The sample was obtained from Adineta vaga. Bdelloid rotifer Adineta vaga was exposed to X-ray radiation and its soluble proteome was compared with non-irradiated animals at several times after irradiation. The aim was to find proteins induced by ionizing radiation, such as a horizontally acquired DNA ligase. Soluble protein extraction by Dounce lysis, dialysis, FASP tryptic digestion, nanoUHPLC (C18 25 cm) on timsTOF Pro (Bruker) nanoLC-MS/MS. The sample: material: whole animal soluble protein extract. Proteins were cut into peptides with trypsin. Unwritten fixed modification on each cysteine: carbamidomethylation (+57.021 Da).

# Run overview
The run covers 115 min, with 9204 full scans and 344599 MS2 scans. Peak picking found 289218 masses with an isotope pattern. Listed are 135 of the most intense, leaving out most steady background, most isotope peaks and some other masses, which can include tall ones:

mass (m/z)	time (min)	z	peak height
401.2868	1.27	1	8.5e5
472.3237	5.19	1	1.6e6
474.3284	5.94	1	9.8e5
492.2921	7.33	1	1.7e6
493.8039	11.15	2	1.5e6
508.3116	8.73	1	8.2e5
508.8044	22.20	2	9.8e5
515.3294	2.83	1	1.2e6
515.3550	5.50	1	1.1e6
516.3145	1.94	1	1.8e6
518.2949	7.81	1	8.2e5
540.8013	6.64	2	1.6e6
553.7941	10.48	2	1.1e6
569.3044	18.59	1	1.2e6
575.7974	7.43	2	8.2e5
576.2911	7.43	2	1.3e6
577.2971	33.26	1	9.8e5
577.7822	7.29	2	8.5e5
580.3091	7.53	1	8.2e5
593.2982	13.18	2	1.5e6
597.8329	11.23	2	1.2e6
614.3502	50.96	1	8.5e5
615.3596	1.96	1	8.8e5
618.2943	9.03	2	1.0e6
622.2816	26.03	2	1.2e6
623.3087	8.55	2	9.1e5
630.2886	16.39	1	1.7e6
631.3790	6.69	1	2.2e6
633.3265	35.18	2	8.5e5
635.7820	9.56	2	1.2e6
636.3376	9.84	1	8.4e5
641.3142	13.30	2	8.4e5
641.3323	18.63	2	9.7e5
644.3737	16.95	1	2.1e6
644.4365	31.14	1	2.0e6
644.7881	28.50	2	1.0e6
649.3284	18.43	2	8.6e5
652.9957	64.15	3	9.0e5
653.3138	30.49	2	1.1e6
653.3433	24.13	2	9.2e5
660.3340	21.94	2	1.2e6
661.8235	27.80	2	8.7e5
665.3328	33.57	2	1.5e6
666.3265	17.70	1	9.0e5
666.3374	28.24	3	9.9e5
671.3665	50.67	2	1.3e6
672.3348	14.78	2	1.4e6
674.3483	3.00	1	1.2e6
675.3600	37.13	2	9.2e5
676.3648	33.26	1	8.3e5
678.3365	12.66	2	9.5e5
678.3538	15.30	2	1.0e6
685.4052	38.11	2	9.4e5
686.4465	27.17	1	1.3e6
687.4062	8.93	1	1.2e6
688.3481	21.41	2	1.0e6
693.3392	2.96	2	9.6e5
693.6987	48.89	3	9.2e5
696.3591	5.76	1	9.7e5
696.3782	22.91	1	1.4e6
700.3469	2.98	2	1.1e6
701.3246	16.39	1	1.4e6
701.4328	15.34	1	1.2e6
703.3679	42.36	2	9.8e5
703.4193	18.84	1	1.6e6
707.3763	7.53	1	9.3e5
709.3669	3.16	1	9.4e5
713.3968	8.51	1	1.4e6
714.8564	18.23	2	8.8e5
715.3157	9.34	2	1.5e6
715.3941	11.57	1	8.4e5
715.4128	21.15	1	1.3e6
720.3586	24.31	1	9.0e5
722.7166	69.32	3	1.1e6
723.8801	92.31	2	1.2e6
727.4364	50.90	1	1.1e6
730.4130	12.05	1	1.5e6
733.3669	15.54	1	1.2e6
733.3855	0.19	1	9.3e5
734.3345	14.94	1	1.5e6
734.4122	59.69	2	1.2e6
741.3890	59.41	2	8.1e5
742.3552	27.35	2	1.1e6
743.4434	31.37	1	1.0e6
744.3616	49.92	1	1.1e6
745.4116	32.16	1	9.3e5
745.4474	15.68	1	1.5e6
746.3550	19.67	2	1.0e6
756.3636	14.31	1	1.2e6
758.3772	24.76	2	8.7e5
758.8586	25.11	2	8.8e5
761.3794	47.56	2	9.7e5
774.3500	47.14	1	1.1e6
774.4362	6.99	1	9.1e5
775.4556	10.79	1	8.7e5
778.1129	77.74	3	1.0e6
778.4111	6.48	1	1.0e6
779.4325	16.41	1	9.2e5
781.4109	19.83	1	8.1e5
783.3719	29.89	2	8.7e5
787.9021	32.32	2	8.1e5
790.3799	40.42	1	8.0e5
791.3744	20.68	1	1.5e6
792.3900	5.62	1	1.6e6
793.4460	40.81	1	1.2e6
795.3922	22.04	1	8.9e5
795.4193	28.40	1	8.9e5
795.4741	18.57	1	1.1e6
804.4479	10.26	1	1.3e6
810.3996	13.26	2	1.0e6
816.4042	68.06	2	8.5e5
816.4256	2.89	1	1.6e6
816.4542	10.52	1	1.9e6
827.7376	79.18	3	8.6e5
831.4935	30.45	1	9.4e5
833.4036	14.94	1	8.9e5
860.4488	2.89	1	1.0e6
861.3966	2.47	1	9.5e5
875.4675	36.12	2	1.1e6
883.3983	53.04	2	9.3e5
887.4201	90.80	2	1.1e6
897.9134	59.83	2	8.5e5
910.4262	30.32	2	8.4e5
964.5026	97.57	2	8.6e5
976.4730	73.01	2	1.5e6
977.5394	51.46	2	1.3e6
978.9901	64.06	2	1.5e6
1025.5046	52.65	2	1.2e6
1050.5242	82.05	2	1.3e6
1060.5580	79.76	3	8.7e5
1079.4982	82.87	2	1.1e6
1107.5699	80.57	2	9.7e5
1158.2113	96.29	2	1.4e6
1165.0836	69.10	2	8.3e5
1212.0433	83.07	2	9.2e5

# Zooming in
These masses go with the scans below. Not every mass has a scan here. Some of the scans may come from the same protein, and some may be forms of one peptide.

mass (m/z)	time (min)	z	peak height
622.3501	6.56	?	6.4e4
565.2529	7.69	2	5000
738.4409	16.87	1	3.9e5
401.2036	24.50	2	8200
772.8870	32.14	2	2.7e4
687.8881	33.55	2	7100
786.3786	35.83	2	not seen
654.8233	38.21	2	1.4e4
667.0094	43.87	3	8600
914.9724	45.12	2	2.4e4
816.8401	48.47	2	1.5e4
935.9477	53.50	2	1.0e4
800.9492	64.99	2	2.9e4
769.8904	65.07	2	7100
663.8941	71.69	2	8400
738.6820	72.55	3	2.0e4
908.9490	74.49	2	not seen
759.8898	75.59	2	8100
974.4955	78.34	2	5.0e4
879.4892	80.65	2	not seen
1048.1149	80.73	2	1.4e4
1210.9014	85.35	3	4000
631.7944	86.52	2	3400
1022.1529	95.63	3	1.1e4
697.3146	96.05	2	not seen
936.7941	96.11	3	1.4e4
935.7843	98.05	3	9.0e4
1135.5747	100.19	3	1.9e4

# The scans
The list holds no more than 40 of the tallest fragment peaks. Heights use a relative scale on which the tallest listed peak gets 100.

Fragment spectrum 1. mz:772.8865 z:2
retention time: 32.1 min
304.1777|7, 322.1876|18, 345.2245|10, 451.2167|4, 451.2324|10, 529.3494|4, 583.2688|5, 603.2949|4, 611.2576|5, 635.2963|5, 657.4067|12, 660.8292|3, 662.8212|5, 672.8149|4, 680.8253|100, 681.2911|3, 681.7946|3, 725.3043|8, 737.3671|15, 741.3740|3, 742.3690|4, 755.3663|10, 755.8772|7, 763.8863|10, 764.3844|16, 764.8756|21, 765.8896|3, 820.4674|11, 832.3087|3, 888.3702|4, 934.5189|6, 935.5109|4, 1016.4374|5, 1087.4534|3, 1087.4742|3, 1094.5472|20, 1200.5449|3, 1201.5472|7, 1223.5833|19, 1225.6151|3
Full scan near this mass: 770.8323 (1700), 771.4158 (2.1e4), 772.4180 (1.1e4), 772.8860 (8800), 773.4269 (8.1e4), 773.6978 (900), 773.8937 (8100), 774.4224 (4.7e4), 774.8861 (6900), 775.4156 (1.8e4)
Explained peaks:
y11²⁺	680.83
y9	1094.55
y10	1223.58
b3	322.19
prec-NH3²⁺	764.38
y12²⁺	737.37
y6	657.41
y7	820.47
y3	345.22
prec-H2O²⁺	763.89
b4	451.23
b6	725.30
b3-H2O	304.18
y8	934.52
b5	611.26
a5	583.27
b8	1016.44
y10-H2O²⁺	603.29
y5	529.35
b7	888.37
b9	1087.45
b10	1200.54
Assignment: ALHECNYQAIGLR
Assignment confidence: firm

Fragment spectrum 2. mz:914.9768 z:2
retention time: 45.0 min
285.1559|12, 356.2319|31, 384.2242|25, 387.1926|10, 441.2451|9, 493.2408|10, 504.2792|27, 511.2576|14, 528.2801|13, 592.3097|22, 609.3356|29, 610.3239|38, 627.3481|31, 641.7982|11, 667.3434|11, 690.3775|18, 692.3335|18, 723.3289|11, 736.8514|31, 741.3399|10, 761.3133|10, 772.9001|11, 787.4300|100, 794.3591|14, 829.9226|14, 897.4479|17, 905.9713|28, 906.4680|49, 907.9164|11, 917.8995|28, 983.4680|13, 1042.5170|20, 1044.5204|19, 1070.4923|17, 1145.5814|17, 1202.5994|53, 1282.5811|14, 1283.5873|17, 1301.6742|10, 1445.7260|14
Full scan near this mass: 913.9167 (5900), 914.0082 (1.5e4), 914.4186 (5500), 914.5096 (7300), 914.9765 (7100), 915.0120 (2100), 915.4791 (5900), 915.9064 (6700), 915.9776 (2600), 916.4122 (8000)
Explained peaks:
y7	787.43
y11	1202.60
prec-NH3²⁺	906.47
b7-NH3	610.32
a4	356.23
b7	627.35
b7-H2O	609.34
prec-H2O²⁺	905.97
b4	384.22
b11	1042.52
y6	690.38
y10	1145.58
y16²⁺	829.92
y14	1445.73
b6	528.28
b3	285.16
y15²⁺	772.90
b8-NH3	667.34
y12	1301.67
b5	441.25
Assignment: IGNVGSVGTEQPSAE(+14.02)TIR
Assignment confidence: fair
Close rivals: IGNVGSVGTEQPSAETIR(+14.02) (speculative)

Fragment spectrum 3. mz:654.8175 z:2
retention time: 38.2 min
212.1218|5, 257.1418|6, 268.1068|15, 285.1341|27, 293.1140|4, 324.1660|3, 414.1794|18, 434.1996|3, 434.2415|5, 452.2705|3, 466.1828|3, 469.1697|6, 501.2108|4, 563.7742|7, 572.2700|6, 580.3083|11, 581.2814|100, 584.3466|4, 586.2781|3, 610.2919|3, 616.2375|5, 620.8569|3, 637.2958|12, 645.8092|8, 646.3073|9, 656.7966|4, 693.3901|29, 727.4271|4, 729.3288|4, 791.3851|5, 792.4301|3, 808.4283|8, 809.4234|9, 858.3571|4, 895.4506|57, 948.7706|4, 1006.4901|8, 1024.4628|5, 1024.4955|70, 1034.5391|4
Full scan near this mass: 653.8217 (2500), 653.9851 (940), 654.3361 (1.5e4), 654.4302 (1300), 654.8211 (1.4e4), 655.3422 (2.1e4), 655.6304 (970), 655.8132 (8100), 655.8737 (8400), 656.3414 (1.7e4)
Explained peaks:
y9²⁺	581.28
y8	1024.50
y7	895.45
y5	693.39
b2	285.13
b3	414.18
y4	580.31
prec-NH3²⁺	646.31
y6	808.43
prec-H2O²⁺	645.81
y8-H2O	1006.49
a2	257.14
y9-H2O²⁺	572.27
internal HESD	469.17
y3-NH3	434.24
y6-NH3	791.39
b5	616.24
b4	501.21
internal T(+27.99)Y	293.11
b7	858.36
b6	729.33
Assignment: FHESDIT(+27.99)YLR
Assignment confidence: good

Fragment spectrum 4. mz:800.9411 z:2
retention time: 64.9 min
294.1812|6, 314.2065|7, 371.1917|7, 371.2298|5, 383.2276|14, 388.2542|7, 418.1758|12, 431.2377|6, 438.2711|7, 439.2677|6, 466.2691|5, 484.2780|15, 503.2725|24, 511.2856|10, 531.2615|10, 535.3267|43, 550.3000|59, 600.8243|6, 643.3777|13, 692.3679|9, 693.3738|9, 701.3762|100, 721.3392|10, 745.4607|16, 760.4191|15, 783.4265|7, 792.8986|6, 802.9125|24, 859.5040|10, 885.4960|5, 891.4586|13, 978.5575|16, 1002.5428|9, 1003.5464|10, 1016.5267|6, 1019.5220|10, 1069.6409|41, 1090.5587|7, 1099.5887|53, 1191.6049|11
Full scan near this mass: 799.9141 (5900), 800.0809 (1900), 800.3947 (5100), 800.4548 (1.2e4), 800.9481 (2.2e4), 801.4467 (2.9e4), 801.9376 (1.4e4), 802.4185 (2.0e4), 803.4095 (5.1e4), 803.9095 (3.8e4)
Explained peaks:
y9²⁺	550.30
y9	1099.59
b5-H2O	484.28
b4-H2O	383.23
y5	643.38
y8+i	1003.55
y8	1002.54
b3	314.21
y10²⁺	600.82
y3	431.24
Assignment: IISSTPPFDIVQQR
Assignment confidence: good

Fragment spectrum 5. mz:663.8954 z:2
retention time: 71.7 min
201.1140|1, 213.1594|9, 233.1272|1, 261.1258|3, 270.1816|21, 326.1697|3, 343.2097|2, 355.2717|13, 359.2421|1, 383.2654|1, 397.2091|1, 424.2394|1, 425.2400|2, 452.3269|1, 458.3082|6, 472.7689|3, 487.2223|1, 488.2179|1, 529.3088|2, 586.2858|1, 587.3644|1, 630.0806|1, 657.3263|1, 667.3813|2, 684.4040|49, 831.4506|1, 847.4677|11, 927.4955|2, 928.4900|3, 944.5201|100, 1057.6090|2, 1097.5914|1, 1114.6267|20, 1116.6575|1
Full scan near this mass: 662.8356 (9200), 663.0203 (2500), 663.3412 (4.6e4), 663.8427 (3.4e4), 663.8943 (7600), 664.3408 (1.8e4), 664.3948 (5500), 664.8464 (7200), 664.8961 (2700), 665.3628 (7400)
Explained peaks:
y8	944.52
y6	684.40
b3	270.18
y10	1114.63
a4	355.27
y7	847.47
b2	213.16
y4	458.31
y8²⁺	472.77
internal PY	261.13
internal PEV	326.17
y6-NH3	667.38
y8-NH3	927.50
y9	1057.61
y9²⁺	529.31
y7²⁺	424.24
internal PY-CO	233.13
internal PEVA	397.21
internal PYPEVA	657.33
internal PYPE	487.22
y3	359.24
y10-NH3	1097.59
internal PYPEV	586.29
b4	383.27
Assignment: LVGLPYPEVALR
Assignment confidence: firm

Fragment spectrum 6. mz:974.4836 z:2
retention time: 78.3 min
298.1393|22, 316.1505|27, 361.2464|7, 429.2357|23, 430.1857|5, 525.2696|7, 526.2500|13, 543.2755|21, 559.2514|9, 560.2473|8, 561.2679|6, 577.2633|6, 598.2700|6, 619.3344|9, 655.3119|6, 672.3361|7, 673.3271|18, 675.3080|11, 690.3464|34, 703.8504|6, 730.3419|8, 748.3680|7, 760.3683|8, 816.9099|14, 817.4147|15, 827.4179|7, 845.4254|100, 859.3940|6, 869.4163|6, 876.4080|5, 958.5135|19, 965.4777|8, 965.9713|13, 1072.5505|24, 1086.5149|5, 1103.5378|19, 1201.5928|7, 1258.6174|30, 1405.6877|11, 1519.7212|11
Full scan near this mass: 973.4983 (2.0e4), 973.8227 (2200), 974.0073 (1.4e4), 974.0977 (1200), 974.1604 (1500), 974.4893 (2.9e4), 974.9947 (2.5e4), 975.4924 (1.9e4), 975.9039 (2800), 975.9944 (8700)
Explained peaks:
y7	845.43
b6	690.35
y11	1258.62
b3	316.15
y9	1072.55
b4	429.24
b3-H2O	298.14
b5	543.28
y8	958.51
b10	1103.54
b6-NH3	673.33
y14²⁺+i	817.41
y14²⁺	816.91
b5-NH3	526.25
prec-NH3²⁺	965.97
y12	1405.69
y13	1519.72
y5	619.33
prec-H2O²⁺	965.48
y13²⁺	760.37
b7-NH3	730.34
y10	1201.59
y3	361.25
y6	748.37
y7-H2O	827.42
b5-H2O	525.27
b6-H2O	672.34
internal PEEEI	598.27
b8-NH3	859.39
b8	876.41
b10-NH3	1086.51
Assignment: DSIINFGENLPEEEITK
Assignment confidence: firm

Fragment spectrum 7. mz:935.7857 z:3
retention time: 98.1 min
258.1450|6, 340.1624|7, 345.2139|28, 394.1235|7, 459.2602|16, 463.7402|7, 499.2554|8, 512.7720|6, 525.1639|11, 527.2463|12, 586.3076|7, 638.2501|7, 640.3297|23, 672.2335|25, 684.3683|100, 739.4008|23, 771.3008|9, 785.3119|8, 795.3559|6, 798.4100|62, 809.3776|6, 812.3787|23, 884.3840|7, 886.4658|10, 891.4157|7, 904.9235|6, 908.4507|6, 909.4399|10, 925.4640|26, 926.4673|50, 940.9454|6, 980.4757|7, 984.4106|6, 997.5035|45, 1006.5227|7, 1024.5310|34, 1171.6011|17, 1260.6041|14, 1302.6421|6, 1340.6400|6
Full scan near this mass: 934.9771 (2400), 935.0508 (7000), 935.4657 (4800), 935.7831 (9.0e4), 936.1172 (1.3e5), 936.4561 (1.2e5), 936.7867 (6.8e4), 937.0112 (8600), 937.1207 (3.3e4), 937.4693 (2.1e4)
Explained peaks:
b6	684.37
b7	798.41
y8	1024.53
b10	1171.60
b8-H2O	909.44
y8-H2O	1006.52
b10²⁺	586.31
b15²⁺	891.42
y8²⁺	512.77
b14-NH3²⁺	809.38
b11	1302.64
Assignment: ALRTQNNEMIMKM(+15.99)GFFLHDLHDK
Assignment confidence: tentative
Close rivals: DIPLVEQQTFYCTLFNLM(+15.99)GTQIGT (speculative)

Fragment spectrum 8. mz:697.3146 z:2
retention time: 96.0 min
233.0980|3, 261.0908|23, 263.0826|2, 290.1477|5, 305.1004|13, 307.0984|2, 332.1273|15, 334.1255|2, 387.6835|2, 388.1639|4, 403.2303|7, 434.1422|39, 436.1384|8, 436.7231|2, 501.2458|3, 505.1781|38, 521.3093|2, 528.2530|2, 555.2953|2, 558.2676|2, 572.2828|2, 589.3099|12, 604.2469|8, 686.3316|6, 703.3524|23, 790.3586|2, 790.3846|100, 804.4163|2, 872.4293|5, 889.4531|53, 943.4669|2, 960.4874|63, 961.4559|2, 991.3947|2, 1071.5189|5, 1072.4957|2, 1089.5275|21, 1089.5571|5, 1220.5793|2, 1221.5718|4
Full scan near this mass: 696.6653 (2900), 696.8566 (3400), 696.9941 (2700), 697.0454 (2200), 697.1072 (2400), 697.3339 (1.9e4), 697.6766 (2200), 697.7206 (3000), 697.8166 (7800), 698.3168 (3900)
Explained peaks:
y6	790.38
y8	960.49
y7	889.45
b3	434.14
b4	505.18
y5	703.35
internal ME	261.09
y9	1089.53
internal MEA	332.13
b2	305.10
y4	589.31
b5	604.25
y3	403.23
y5-NH3	686.33
y7-NH3	872.43
y9-H2O	1071.52
y2	290.15
internal SNW	388.16
internal SNWL	501.25
y4-NH3	572.28
y10	1220.58
y8-NH3	943.47
b8	991.39
Assignment: (+42.01)-MMEAVSNWLDR
Assignment confidence: firm

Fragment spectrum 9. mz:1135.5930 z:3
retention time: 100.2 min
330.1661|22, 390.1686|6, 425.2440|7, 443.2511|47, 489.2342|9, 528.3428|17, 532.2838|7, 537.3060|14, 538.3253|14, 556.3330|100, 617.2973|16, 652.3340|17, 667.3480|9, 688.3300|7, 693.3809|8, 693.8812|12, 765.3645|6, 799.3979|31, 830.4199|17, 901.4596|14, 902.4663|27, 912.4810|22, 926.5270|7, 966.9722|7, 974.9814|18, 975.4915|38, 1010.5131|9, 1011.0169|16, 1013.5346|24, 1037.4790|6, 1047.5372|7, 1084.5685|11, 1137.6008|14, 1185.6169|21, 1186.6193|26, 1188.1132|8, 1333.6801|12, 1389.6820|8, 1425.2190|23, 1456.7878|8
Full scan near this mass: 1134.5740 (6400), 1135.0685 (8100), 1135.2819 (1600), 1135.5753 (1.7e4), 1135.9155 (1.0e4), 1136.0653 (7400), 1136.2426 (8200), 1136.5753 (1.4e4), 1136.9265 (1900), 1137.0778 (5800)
Explained peaks:
b5	556.33
b4	443.25
y16²⁺+i	975.49
y6	799.40
y10+i	1186.62
b10	1013.53
y26²⁺	1425.22
b3	330.17
y7	912.48
y10	1185.62
y16²⁺	974.98
a5	528.34
y5	652.33
y17²⁺+i	1011.02
internal PYEVQ	617.30
b5-H2O	538.33
y4	537.31
y9	1084.57
internal PYEV	489.23
y17²⁺	1010.51
b15	1456.79
y21-NH3²⁺	1188.11
b9	926.53
b4-H2O	425.24
internal PYE	390.17
Assignment: SLELLPSSVSSTLAAPYEVQFTATLFDNLYK
Assignment confidence: good

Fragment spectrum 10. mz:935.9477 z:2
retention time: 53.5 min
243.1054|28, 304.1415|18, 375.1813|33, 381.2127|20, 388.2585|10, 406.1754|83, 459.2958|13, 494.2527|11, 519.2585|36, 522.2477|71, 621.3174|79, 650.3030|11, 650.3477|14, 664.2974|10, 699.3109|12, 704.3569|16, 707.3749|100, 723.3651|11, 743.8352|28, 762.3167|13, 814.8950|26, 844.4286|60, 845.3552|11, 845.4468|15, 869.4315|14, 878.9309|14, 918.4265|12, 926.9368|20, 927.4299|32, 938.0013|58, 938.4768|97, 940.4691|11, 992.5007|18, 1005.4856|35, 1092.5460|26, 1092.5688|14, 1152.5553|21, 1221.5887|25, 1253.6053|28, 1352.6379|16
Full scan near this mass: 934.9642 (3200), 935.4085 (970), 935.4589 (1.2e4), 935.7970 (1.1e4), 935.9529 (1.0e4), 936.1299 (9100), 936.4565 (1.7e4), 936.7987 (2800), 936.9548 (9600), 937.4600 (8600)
Explained peaks:
y7	707.37
b3	406.18
y8	844.43
b4	519.26
prec-NH3²⁺	927.43
b2	243.11
y10	1092.55
y14²⁺	814.90
y11	1221.59
y3	381.21
prec-H2O²⁺	926.94
y12	1352.64
y6	650.35
y15²⁺	878.93
b6-NH3	762.32
b5	650.30
Assignment: NQYLMETFHGPTASFK
Assignment confidence: firm

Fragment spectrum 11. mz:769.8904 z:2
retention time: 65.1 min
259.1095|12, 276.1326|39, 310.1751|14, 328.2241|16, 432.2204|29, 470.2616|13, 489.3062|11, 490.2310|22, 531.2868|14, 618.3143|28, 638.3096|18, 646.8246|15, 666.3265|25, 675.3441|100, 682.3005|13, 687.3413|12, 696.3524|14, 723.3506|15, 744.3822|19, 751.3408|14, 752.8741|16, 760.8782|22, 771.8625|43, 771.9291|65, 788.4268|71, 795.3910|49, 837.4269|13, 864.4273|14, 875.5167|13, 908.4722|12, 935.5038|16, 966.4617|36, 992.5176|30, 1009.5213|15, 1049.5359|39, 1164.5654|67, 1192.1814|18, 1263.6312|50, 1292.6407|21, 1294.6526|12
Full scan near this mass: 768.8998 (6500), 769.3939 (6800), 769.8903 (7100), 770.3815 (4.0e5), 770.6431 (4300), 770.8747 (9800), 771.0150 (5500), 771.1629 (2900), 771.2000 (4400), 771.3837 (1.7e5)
Explained peaks:
y6	675.34
y7	788.43
y11	1164.57
y12	1263.63
y10	1049.54
b2	276.13
y9	992.52
y3	432.22
y5	618.31
prec-H2O²⁺	760.88
b4	490.23
y8	935.50
a7	723.35
b7	751.34
y13²⁺	696.35
b8	864.43
y4	531.29
b2-NH3	259.11
y13-H2O²⁺	687.34
Assignment: FQVDGGFLGSVEQR
Assignment confidence: firm

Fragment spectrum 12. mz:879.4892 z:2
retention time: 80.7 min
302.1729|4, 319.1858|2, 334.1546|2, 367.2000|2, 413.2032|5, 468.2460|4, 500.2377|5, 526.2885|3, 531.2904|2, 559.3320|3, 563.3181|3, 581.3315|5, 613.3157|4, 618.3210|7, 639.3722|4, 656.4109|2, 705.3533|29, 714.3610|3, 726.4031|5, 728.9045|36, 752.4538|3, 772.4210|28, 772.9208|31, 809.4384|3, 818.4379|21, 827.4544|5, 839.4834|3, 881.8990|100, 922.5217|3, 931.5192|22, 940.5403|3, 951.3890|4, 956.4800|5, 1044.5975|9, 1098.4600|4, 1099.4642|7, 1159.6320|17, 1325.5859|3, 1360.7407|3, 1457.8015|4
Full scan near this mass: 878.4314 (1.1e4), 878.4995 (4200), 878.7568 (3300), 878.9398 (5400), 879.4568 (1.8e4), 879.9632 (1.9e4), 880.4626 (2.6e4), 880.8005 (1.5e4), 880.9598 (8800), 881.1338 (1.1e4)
Explained peaks:
y13²⁺	728.90
y14²⁺+i	772.92
y6	705.35
y14²⁺	772.42
y8	931.52
y7	818.44
y10	1159.63
y9	1044.60
y5	618.32
b8	827.45
b6-H2O	581.33
internal PSID	413.20
b3	302.17
internal PSIDIL	639.37
b5-H2O	468.25
internal PSIDI	526.29
b8-H2O	809.44
b9-H2O	922.52
b7	714.36
b9	940.54
y4	531.29
Assignment: TISPSIDILISSNLER
Assignment confidence: firm

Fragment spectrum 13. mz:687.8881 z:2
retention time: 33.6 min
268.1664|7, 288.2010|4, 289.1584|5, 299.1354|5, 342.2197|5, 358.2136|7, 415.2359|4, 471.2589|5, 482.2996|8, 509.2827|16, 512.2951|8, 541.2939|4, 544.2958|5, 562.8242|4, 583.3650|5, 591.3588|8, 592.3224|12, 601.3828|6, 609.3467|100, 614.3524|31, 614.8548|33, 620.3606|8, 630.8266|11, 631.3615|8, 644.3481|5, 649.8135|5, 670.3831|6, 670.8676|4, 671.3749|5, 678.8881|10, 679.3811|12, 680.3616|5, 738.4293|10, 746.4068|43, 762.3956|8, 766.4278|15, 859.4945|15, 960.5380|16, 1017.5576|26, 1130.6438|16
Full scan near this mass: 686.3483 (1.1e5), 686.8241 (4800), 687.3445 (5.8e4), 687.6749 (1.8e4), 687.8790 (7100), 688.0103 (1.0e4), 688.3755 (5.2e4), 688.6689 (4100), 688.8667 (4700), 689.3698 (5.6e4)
Explained peaks:
y5	609.35
y6	746.41
y11²⁺+i	614.85
y11²⁺	614.35
y9	1017.56
y10	1130.64
y9²⁺	509.28
y8	960.54
b7	766.43
y7	859.49
prec-NH3²⁺	679.38
y5-NH3	592.32
a7	738.43
prec-H2O²⁺	678.89
y4	512.30
internal PLGTL	482.30
internal PLG	268.17
b3	358.21
b10²⁺	544.30
b4	415.24
y2	288.20
Assignment: FPLGTLHPSHLR
Assignment confidence: firm

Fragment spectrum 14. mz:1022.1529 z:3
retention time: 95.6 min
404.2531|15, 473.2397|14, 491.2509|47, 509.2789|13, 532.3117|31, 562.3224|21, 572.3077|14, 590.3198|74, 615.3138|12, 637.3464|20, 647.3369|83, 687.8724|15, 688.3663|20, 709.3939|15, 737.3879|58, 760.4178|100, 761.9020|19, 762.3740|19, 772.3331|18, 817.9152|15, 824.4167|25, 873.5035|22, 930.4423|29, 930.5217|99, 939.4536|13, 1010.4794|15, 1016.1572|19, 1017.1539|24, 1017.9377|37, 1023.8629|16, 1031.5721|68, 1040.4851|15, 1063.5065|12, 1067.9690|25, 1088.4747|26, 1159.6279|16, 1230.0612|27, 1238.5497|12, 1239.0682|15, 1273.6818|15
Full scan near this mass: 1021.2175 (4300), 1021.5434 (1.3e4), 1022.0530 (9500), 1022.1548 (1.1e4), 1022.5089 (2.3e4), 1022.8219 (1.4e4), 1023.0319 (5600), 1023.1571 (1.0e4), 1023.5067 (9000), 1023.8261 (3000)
Explained peaks:
y7	760.42
y9	930.52
y6	647.34
b5	590.32
y10	1031.57
b6	737.39
b4	491.25
y5	532.31
b7	824.42
y8	873.50
a5	562.32
y12²⁺	637.35
prec-H2O³⁺	1016.16
y11	1159.63
y12	1273.68
y15-H2O²⁺	817.92
y13²⁺	687.87
b9	1040.49
y4	404.25
a6	709.39
b5-H2O	572.31
b4-H2O	473.24
b8	939.45
y19²⁺	1063.51
Assignment: TLFEVFSDTEENMFTNQTGIIDQSGLK
Assignment confidence: firm

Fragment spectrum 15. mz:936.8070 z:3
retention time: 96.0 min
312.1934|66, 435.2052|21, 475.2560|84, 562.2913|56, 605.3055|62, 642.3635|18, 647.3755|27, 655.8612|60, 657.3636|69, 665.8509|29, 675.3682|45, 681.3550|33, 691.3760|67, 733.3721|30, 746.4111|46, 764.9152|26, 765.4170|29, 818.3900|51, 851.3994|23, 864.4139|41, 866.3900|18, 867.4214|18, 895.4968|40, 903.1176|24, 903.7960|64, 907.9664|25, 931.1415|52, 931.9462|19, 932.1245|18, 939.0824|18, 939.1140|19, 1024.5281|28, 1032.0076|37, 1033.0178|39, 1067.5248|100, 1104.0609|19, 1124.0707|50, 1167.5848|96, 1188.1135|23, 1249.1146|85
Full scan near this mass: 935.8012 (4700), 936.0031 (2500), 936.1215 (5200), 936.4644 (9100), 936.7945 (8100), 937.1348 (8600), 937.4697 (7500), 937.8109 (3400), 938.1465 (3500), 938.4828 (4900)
Explained peaks:
y19²⁺	1067.52
y21²⁺	1167.58
y22²⁺	1249.11
b4	475.26
b6-H2O	657.36
b13²⁺	691.38
b3	312.19
y5	605.31
b12²⁺	655.86
b5	562.29
prec-NH3³⁺	931.14
y14²⁺	818.39
y20²⁺	1124.07
b7	746.41
b6	675.37
y7	864.41
y18²⁺	1032.01
y6	733.37
b14²⁺+i	765.42
a6	647.38
b14²⁺	764.92
b17-NH3²⁺	907.97
y3	435.21
y16²⁺	931.95
Assignment: TPLYSLATVNIHAFSDTIMQGLMER
Assignment confidence: firm

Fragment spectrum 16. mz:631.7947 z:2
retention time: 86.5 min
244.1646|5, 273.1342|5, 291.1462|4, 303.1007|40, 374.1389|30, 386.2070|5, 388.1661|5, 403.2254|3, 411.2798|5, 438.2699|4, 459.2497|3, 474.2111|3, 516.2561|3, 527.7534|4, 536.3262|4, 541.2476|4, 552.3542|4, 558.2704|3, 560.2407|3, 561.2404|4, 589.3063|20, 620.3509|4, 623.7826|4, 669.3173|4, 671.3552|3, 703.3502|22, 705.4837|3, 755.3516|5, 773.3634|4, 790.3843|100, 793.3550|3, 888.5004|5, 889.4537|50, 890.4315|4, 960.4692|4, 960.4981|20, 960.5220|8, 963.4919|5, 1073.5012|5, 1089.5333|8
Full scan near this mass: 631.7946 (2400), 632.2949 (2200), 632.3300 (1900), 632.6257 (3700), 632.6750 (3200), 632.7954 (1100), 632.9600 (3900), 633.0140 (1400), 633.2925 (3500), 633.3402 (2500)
Relative to scan 8, the neutral mass is about 131.04 Da lighter. Shared peaks include scan 8's y3, y4, y5, y6, y7, y8 and y9. Shifted by that mass: that scan's b3 to 303.10 (b2 here), b4 to 374.14 (b3 here).
Explained peaks:
y6	790.38
y7	889.45
b2	303.10
b3	374.14
y5	703.35
y4	589.31
y8	960.50
y9	1089.53
y3-NH3	386.21
y6-NH3	773.36
b5	560.24
y3	403.23
Assignment: (+42.01)-MEAVSNWLDR
Assignment confidence: firm

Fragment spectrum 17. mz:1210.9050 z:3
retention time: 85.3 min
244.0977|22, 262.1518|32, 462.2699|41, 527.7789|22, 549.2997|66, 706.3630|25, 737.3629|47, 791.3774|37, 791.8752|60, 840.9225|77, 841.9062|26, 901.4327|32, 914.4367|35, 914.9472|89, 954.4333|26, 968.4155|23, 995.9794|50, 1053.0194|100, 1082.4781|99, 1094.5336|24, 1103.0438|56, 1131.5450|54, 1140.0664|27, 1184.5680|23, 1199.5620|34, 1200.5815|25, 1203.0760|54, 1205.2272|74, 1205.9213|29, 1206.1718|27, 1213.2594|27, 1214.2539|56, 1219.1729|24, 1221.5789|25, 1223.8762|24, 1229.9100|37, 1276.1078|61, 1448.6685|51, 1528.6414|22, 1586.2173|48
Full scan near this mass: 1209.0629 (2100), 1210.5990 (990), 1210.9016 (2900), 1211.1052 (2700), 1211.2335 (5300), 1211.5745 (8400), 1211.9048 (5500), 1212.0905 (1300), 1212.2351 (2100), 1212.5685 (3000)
Explained peaks:
y10	1082.48
prec-NH3³⁺	1205.23
b19²⁺	1103.04
b17²⁺	995.98
y7	737.36
y2	262.15
b19-NH3²⁺	1094.53
Assignment: VGVHNGQCYVQDPLIFYLTSEQEDTGM(+15.99)SALSR
Assignment confidence: tentative

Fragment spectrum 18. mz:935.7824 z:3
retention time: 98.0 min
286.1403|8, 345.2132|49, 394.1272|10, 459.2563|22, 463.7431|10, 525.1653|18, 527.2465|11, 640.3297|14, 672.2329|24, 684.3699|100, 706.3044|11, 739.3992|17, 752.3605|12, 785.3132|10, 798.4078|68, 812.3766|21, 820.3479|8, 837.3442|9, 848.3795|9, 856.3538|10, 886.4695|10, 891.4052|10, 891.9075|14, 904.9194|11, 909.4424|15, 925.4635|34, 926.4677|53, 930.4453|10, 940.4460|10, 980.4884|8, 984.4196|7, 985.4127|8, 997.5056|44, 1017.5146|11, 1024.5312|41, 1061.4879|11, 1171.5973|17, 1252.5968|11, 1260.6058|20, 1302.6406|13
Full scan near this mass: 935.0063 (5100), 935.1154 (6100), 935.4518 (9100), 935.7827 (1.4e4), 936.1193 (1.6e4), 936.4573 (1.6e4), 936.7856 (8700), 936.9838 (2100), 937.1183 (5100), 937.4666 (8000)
Explained peaks:
b6	684.37
b7	798.41
y8	1024.53
b10	1171.60
b8-H2O	909.44
b15²⁺+i	891.91
b11	1302.64
y12²⁺	752.36
y17²⁺	1061.49
b15²⁺	891.41
Assignment: ALRTQNNEMIMKM(+15.99)GFFLHDLHDK
Assignment confidence: speculative
Close rivals: ALRTQNNEMIM(+15.99)KMGFFLHDLHDK (speculative)

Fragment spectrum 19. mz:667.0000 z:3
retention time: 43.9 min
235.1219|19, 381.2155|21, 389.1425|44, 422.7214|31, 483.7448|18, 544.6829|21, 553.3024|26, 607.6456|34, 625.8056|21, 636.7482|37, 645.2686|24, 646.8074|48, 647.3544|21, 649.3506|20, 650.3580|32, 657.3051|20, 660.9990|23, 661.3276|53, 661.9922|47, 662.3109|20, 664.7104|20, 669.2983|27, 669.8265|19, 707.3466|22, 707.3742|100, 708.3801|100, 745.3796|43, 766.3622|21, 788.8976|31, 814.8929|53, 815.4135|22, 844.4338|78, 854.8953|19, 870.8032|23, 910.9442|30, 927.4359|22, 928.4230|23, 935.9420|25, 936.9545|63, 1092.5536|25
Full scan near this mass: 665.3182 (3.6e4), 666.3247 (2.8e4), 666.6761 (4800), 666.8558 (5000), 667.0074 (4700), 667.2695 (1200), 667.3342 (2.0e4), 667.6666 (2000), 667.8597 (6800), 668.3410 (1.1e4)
Relative to scan 10, the neutral mass is about 128.10 Da heavier. Recurring here: that scan's y3, y6, y7, y8, y10 and y14²⁺. Shifted by that mass: scan 10's b4 to 647.35 (b5 here).
Explained peaks:
y7	707.37
y8	844.43
prec-NH3³⁺	661.33
y14²⁺	814.89
b10²⁺	646.81
y6	650.36
y8²⁺	422.72
y5	553.30
y16²⁺	935.94
y10	1092.55
prec-H2O³⁺	661.00
y16-NH3²⁺	927.44
y3	381.22
b5	647.35
Assignment: KNQYLMETFHGPTASFK
Assignment confidence: firm

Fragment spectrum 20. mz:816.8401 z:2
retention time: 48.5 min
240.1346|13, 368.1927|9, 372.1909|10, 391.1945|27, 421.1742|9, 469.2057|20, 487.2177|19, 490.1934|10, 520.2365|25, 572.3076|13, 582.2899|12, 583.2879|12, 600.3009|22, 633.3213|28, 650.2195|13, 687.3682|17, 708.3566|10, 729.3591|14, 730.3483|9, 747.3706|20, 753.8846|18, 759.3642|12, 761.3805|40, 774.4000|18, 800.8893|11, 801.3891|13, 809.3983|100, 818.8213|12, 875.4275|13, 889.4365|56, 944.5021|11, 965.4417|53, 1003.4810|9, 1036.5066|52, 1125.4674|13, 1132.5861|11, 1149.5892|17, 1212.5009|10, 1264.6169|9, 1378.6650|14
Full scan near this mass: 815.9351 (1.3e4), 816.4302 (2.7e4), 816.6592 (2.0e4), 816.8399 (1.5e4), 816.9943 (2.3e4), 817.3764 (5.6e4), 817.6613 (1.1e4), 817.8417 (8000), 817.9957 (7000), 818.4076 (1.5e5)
Explained peaks:
y8	965.44
y5-H2O	633.32
y9	1125.47
b6-H2O	650.22
y10	1212.50
b5-H2O	490.19
y6	708.36
b4	421.17
Assignment: GFDTSCPCGDFIEK
Assignment confidence: good

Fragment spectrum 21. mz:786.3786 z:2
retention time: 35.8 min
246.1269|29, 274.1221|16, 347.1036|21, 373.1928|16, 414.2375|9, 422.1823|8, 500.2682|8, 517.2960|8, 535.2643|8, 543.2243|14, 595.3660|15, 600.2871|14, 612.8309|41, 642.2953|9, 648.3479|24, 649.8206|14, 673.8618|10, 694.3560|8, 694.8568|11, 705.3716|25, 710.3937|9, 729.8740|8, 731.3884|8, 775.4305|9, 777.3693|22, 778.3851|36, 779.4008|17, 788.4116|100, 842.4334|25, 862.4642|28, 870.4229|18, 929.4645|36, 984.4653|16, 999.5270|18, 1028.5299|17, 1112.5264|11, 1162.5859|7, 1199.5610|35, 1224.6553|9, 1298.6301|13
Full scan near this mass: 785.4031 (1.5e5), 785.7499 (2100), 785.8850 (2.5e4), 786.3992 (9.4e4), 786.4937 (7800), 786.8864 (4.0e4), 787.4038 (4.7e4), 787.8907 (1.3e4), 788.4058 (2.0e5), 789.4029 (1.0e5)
Explained peaks:
y10	1199.56
a2	246.13
prec-H2O²⁺	777.37
y7	870.42
b2	274.12
b3	373.19
y8	984.47
y5	595.37
y10²⁺	600.29
y11²⁺	649.82
y11	1298.63
y9	1112.53
y6	710.39
Assignment: CLVSQNCDGLHLR
Assignment confidence: firm
Probable second peptide in the scan: CDAPVVSHGLLCSR (2+, m/z 785.88): b3 347.10, y3 422.18, y4 535.26, b5 543.22, b6 642.30, y5 648.35, y6 705.37, y7 842.43, y8 929.46, y9 1028.53, y11 1224.66

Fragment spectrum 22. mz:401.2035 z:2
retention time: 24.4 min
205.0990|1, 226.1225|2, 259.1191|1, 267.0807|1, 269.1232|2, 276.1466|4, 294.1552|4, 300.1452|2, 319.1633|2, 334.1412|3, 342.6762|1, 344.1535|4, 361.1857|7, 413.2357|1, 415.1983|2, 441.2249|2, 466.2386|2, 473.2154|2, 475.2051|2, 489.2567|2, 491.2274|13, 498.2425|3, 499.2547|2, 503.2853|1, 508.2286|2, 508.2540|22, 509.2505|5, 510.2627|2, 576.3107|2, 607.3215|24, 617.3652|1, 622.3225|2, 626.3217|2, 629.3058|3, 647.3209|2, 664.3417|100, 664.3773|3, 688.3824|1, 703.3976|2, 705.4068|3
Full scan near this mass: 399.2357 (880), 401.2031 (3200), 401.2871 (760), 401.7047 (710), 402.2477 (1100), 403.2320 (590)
Explained peaks:
y6	664.34
y5	607.32
y4	508.25
y4-NH3	491.23
b3-H2O	276.15
b3	294.16
internal ADF	334.14
y6-NH3	647.32
Assignment: HGVADFR
Assignment confidence: speculative

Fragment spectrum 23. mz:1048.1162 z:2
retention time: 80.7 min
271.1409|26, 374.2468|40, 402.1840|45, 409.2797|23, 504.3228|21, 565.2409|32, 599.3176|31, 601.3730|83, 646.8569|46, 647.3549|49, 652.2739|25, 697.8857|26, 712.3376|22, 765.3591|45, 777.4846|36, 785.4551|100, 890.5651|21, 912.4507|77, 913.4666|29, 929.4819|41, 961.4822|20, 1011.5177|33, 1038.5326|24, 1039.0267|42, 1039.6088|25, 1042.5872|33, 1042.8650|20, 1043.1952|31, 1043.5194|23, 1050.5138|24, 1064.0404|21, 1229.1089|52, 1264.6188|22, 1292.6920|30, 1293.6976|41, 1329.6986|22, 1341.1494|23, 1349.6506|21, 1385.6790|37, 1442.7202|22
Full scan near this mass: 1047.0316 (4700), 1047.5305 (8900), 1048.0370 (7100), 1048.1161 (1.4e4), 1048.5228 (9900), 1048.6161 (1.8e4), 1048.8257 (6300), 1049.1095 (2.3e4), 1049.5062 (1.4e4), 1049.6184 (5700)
Explained peaks:
y3	374.25
b8	777.48
y10	1042.59
prec-NH3²⁺	1039.61
b9	890.57
Assignment: LPGTPVIVLYPNTGVSIVQK
Assignment confidence: tentative
Probable second peptide in the scan: FLLANGANQSLATEDGFTPLAVSLQQGHDK (3+, m/z 1048.20): y6 712.34, y8 912.45, b9 929.48, y9 1011.52, y12 1292.69

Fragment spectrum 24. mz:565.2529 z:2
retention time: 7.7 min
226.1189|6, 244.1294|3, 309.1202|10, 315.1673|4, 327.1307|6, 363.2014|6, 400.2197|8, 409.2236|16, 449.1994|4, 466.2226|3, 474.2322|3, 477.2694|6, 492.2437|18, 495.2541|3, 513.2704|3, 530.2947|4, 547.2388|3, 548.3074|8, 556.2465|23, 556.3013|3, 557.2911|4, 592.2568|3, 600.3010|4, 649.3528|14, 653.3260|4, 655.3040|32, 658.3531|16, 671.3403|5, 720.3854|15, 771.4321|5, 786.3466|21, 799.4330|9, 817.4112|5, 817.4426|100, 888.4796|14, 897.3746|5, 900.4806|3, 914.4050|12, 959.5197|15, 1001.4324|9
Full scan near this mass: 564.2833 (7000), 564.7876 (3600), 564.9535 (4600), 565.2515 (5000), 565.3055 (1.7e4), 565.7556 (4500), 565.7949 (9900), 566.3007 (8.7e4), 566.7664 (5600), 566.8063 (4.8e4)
Explained peaks:
y5	655.30
prec-H2O²⁺	556.25
y6	786.35
y4	492.24
y7	914.41
y8	1001.43
b3-NH3	327.13
y3	363.20
y7-NH3	897.37
y7-NH3²⁺	449.20
y4-H2O	474.23
Assignment: QSQMYESTR
Assignment confidence: firm

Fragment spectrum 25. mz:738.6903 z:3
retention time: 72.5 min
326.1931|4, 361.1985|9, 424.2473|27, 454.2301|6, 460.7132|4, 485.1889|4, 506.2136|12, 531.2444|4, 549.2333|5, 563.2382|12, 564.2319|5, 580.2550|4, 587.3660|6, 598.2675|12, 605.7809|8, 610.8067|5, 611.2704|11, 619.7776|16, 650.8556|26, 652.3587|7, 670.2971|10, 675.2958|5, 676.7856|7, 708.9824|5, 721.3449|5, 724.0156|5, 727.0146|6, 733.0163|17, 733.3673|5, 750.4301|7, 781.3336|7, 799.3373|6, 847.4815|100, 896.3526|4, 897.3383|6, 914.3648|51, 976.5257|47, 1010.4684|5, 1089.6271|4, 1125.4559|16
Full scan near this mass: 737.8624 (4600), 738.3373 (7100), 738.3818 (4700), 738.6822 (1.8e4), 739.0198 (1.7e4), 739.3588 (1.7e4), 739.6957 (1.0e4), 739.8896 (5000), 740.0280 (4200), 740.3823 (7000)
Explained peaks: none
Assignment: unknown

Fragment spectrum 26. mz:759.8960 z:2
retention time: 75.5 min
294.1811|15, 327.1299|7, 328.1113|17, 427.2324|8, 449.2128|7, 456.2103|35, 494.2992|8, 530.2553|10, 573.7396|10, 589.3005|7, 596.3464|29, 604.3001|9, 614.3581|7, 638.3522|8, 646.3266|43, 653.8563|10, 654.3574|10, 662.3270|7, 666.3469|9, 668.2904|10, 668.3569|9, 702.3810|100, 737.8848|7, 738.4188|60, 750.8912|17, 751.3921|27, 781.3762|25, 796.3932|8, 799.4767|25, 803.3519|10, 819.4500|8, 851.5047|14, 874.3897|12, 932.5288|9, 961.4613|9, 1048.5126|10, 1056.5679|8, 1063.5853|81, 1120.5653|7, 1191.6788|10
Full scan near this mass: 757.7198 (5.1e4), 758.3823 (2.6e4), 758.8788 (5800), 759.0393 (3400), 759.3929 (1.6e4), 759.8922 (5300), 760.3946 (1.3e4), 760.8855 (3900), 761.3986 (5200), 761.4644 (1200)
Explained peaks:
y12²⁺	702.38
y9	1063.59
y6	738.42
b4	456.21
y10²⁺	596.35
prec-NH3²⁺	751.39
b7	781.38
b3	328.11
prec-H2O²⁺	750.89
y2	294.18
y7	851.50
y11²⁺+i	654.36
b6	668.29
y10	1191.68
y11²⁺	653.86
b11-H2O²⁺	604.30
internal PDKPN(+0.98)I	666.35
y4	494.30
Assignment: DPDKPN(+0.98)IPFSLFK
Assignment confidence: firm

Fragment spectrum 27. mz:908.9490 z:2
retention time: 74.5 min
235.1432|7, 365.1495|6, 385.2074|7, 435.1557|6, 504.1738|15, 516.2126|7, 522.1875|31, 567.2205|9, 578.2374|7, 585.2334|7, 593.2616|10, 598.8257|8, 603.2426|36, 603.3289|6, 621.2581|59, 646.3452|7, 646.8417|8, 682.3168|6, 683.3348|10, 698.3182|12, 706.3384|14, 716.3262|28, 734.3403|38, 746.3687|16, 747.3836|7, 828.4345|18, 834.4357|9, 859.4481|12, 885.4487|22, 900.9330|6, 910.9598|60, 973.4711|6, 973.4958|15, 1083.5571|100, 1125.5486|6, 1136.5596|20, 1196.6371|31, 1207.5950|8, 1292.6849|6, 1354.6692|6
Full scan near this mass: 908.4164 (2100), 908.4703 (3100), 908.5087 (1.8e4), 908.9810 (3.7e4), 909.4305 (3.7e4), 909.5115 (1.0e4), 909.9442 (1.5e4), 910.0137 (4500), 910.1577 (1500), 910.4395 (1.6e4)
Explained peaks:
y10	1083.56
b6	621.26
b7	734.34
b6-H2O	603.24
y11	1196.64
b5	522.19
b7-H2O	716.33
y8	885.45
y7	828.43
b5-H2O	504.17
a6	593.26
y11²⁺	598.83
y14-H2O²⁺	747.38
internal AM(+15.99)DT	435.16
y4	603.33
Assignment: SAM(+15.99)DTVLPTGPGAWELR
Assignment confidence: good

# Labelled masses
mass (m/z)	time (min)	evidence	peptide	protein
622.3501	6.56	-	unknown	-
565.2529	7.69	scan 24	QSQMYESTR	Threonine synthase (A0A813TLY5)
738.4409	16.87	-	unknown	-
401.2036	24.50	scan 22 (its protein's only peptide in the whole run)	HGVADFR (only a guess)	Uncharacterized protein (A0A819TH64), if the peptide is right (rests on one peptide)
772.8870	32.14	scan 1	ALHECNYQAIGLR	Nicotinate phosphoribosyltransferase (A0A814L5I4)
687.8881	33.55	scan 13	FPLGTLHPSHLR	Threonine synthase (A0A813TLY5)
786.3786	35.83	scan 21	CLVSQNCDGLHLR	Deacetylase sirtuin-type domain-containing protein (A0A814AV32)
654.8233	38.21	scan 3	FHESDIT(+27.99)YLR	Nicotinate phosphoribosyltransferase (A0A814L5I4)
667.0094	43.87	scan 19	KNQYLMETFHGPTASFK	Threonine synthase (A0A813TLY5)
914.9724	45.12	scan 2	IGNVGSVGTEQPSAE(+14.02)TIR (site uncertain)	a variant or close relative of Nephrocystin-4 (A0A814WHF6)
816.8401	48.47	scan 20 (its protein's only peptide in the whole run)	GFDTSCPCGDFIEK	Oxaloacetate tautomerase FAHD1, mitochondrial (A0A815G9V9) (rests on one peptide)
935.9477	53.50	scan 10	NQYLMETFHGPTASFK	Threonine synthase (A0A813TLY5)
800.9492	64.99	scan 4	IISSTPPFDIVQQR	Nephrocystin-4 (A0A814WHF6)
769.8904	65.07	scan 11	FQVDGGFLGSVEQR	Nephrocystin-4 (A0A814WHF6)
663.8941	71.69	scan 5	LVGLPYPEVALR	Threonine synthase (A0A813TLY5)
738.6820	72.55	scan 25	unknown	-
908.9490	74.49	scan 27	SAM(+15.99)DTVLPTGPGAWELR	Deacetylase sirtuin-type domain-containing protein (A0A814AV32)
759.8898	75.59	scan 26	DPDKPN(+0.98)IPFSLFK	Deacetylase sirtuin-type domain-containing protein (A0A814AV32)
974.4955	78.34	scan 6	DSIINFGENLPEEEITK	Deacetylase sirtuin-type domain-containing protein (A0A814AV32)
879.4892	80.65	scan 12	TISPSIDILISSNLER	Threonine synthase (A0A813TLY5)
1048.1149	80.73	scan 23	LPGTPVIVLYPNTGVSIVQK (uncertain)	a variant or close relative of Threonine synthase (A0A813TLY5), if the peptide is right
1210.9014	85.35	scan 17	VGVHNGQCYVQDPLIFYLTSEQEDTGM(+15.99)SALSR (uncertain)	a variant or close relative of Nephrocystin-4 (A0A814WHF6), if the peptide is right
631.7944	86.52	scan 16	(+42.01)-MEAVSNWLDR	Nephrocystin-4 (A0A814WHF6)
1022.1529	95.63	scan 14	TLFEVFSDTEENMFTNQTGIIDQSGLK	Nephrocystin-4 (A0A814WHF6)
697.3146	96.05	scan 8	(+42.01)-MMEAVSNWLDR	Nephrocystin-4 (A0A814WHF6)
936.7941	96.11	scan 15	TPLYSLATVNIHAFSDTIMQGLMER	Deacetylase sirtuin-type domain-containing protein (A0A814AV32)
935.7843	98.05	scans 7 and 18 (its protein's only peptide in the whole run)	ALRTQNNEMIMKM(+15.99)GFFLHDLHDK (only a guess)	NAD(P)(+)--arginine ADP-ribosyltransferase (A0A814VLN5), if the peptide is right (rests on one peptide)
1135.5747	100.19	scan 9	SLELLPSSVSSTLAAPYEVQFTATLFDNLYK	Nephrocystin-4 (A0A814WHF6)

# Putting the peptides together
- Scans 1 and 3: 2 peptides of Nicotinate phosphoribosyltransferase (XAT740_LOCUS16257, A0A814L5I4, Adineta ricciae). These scans cover residues 124-133 and 357-369 of its 595 residues.
- Scans 2, 4, 8, 9, 11, 14 and 16: 7 peptides of Nephrocystin-4 (IZO911_LOCUS28684, A0A814WHF6, Adineta steineri) or of its close relatives. Scan 17 may belong here too.
- Scans 5, 10, 12, 13, 19 and 24: 6 peptides of Threonine synthase (EDS130_LOCUS5453, A0A813TLY5, Adineta ricciae). These scans cover residues 198-206, 247-258, 263-274, 296-312 and 522-537 of its 713 residues. Scan 23 may belong here too.
- Scans 6, 15, 21, 26 and 27: 5 peptides of Deacetylase sirtuin-type domain-containing protein (EDS130_LOCUS10660, A0A814AV32, Adineta ricciae). These scans cover residues 57-73, 112-124, 181-197, 242-266 and 301-313 of its 397 residues.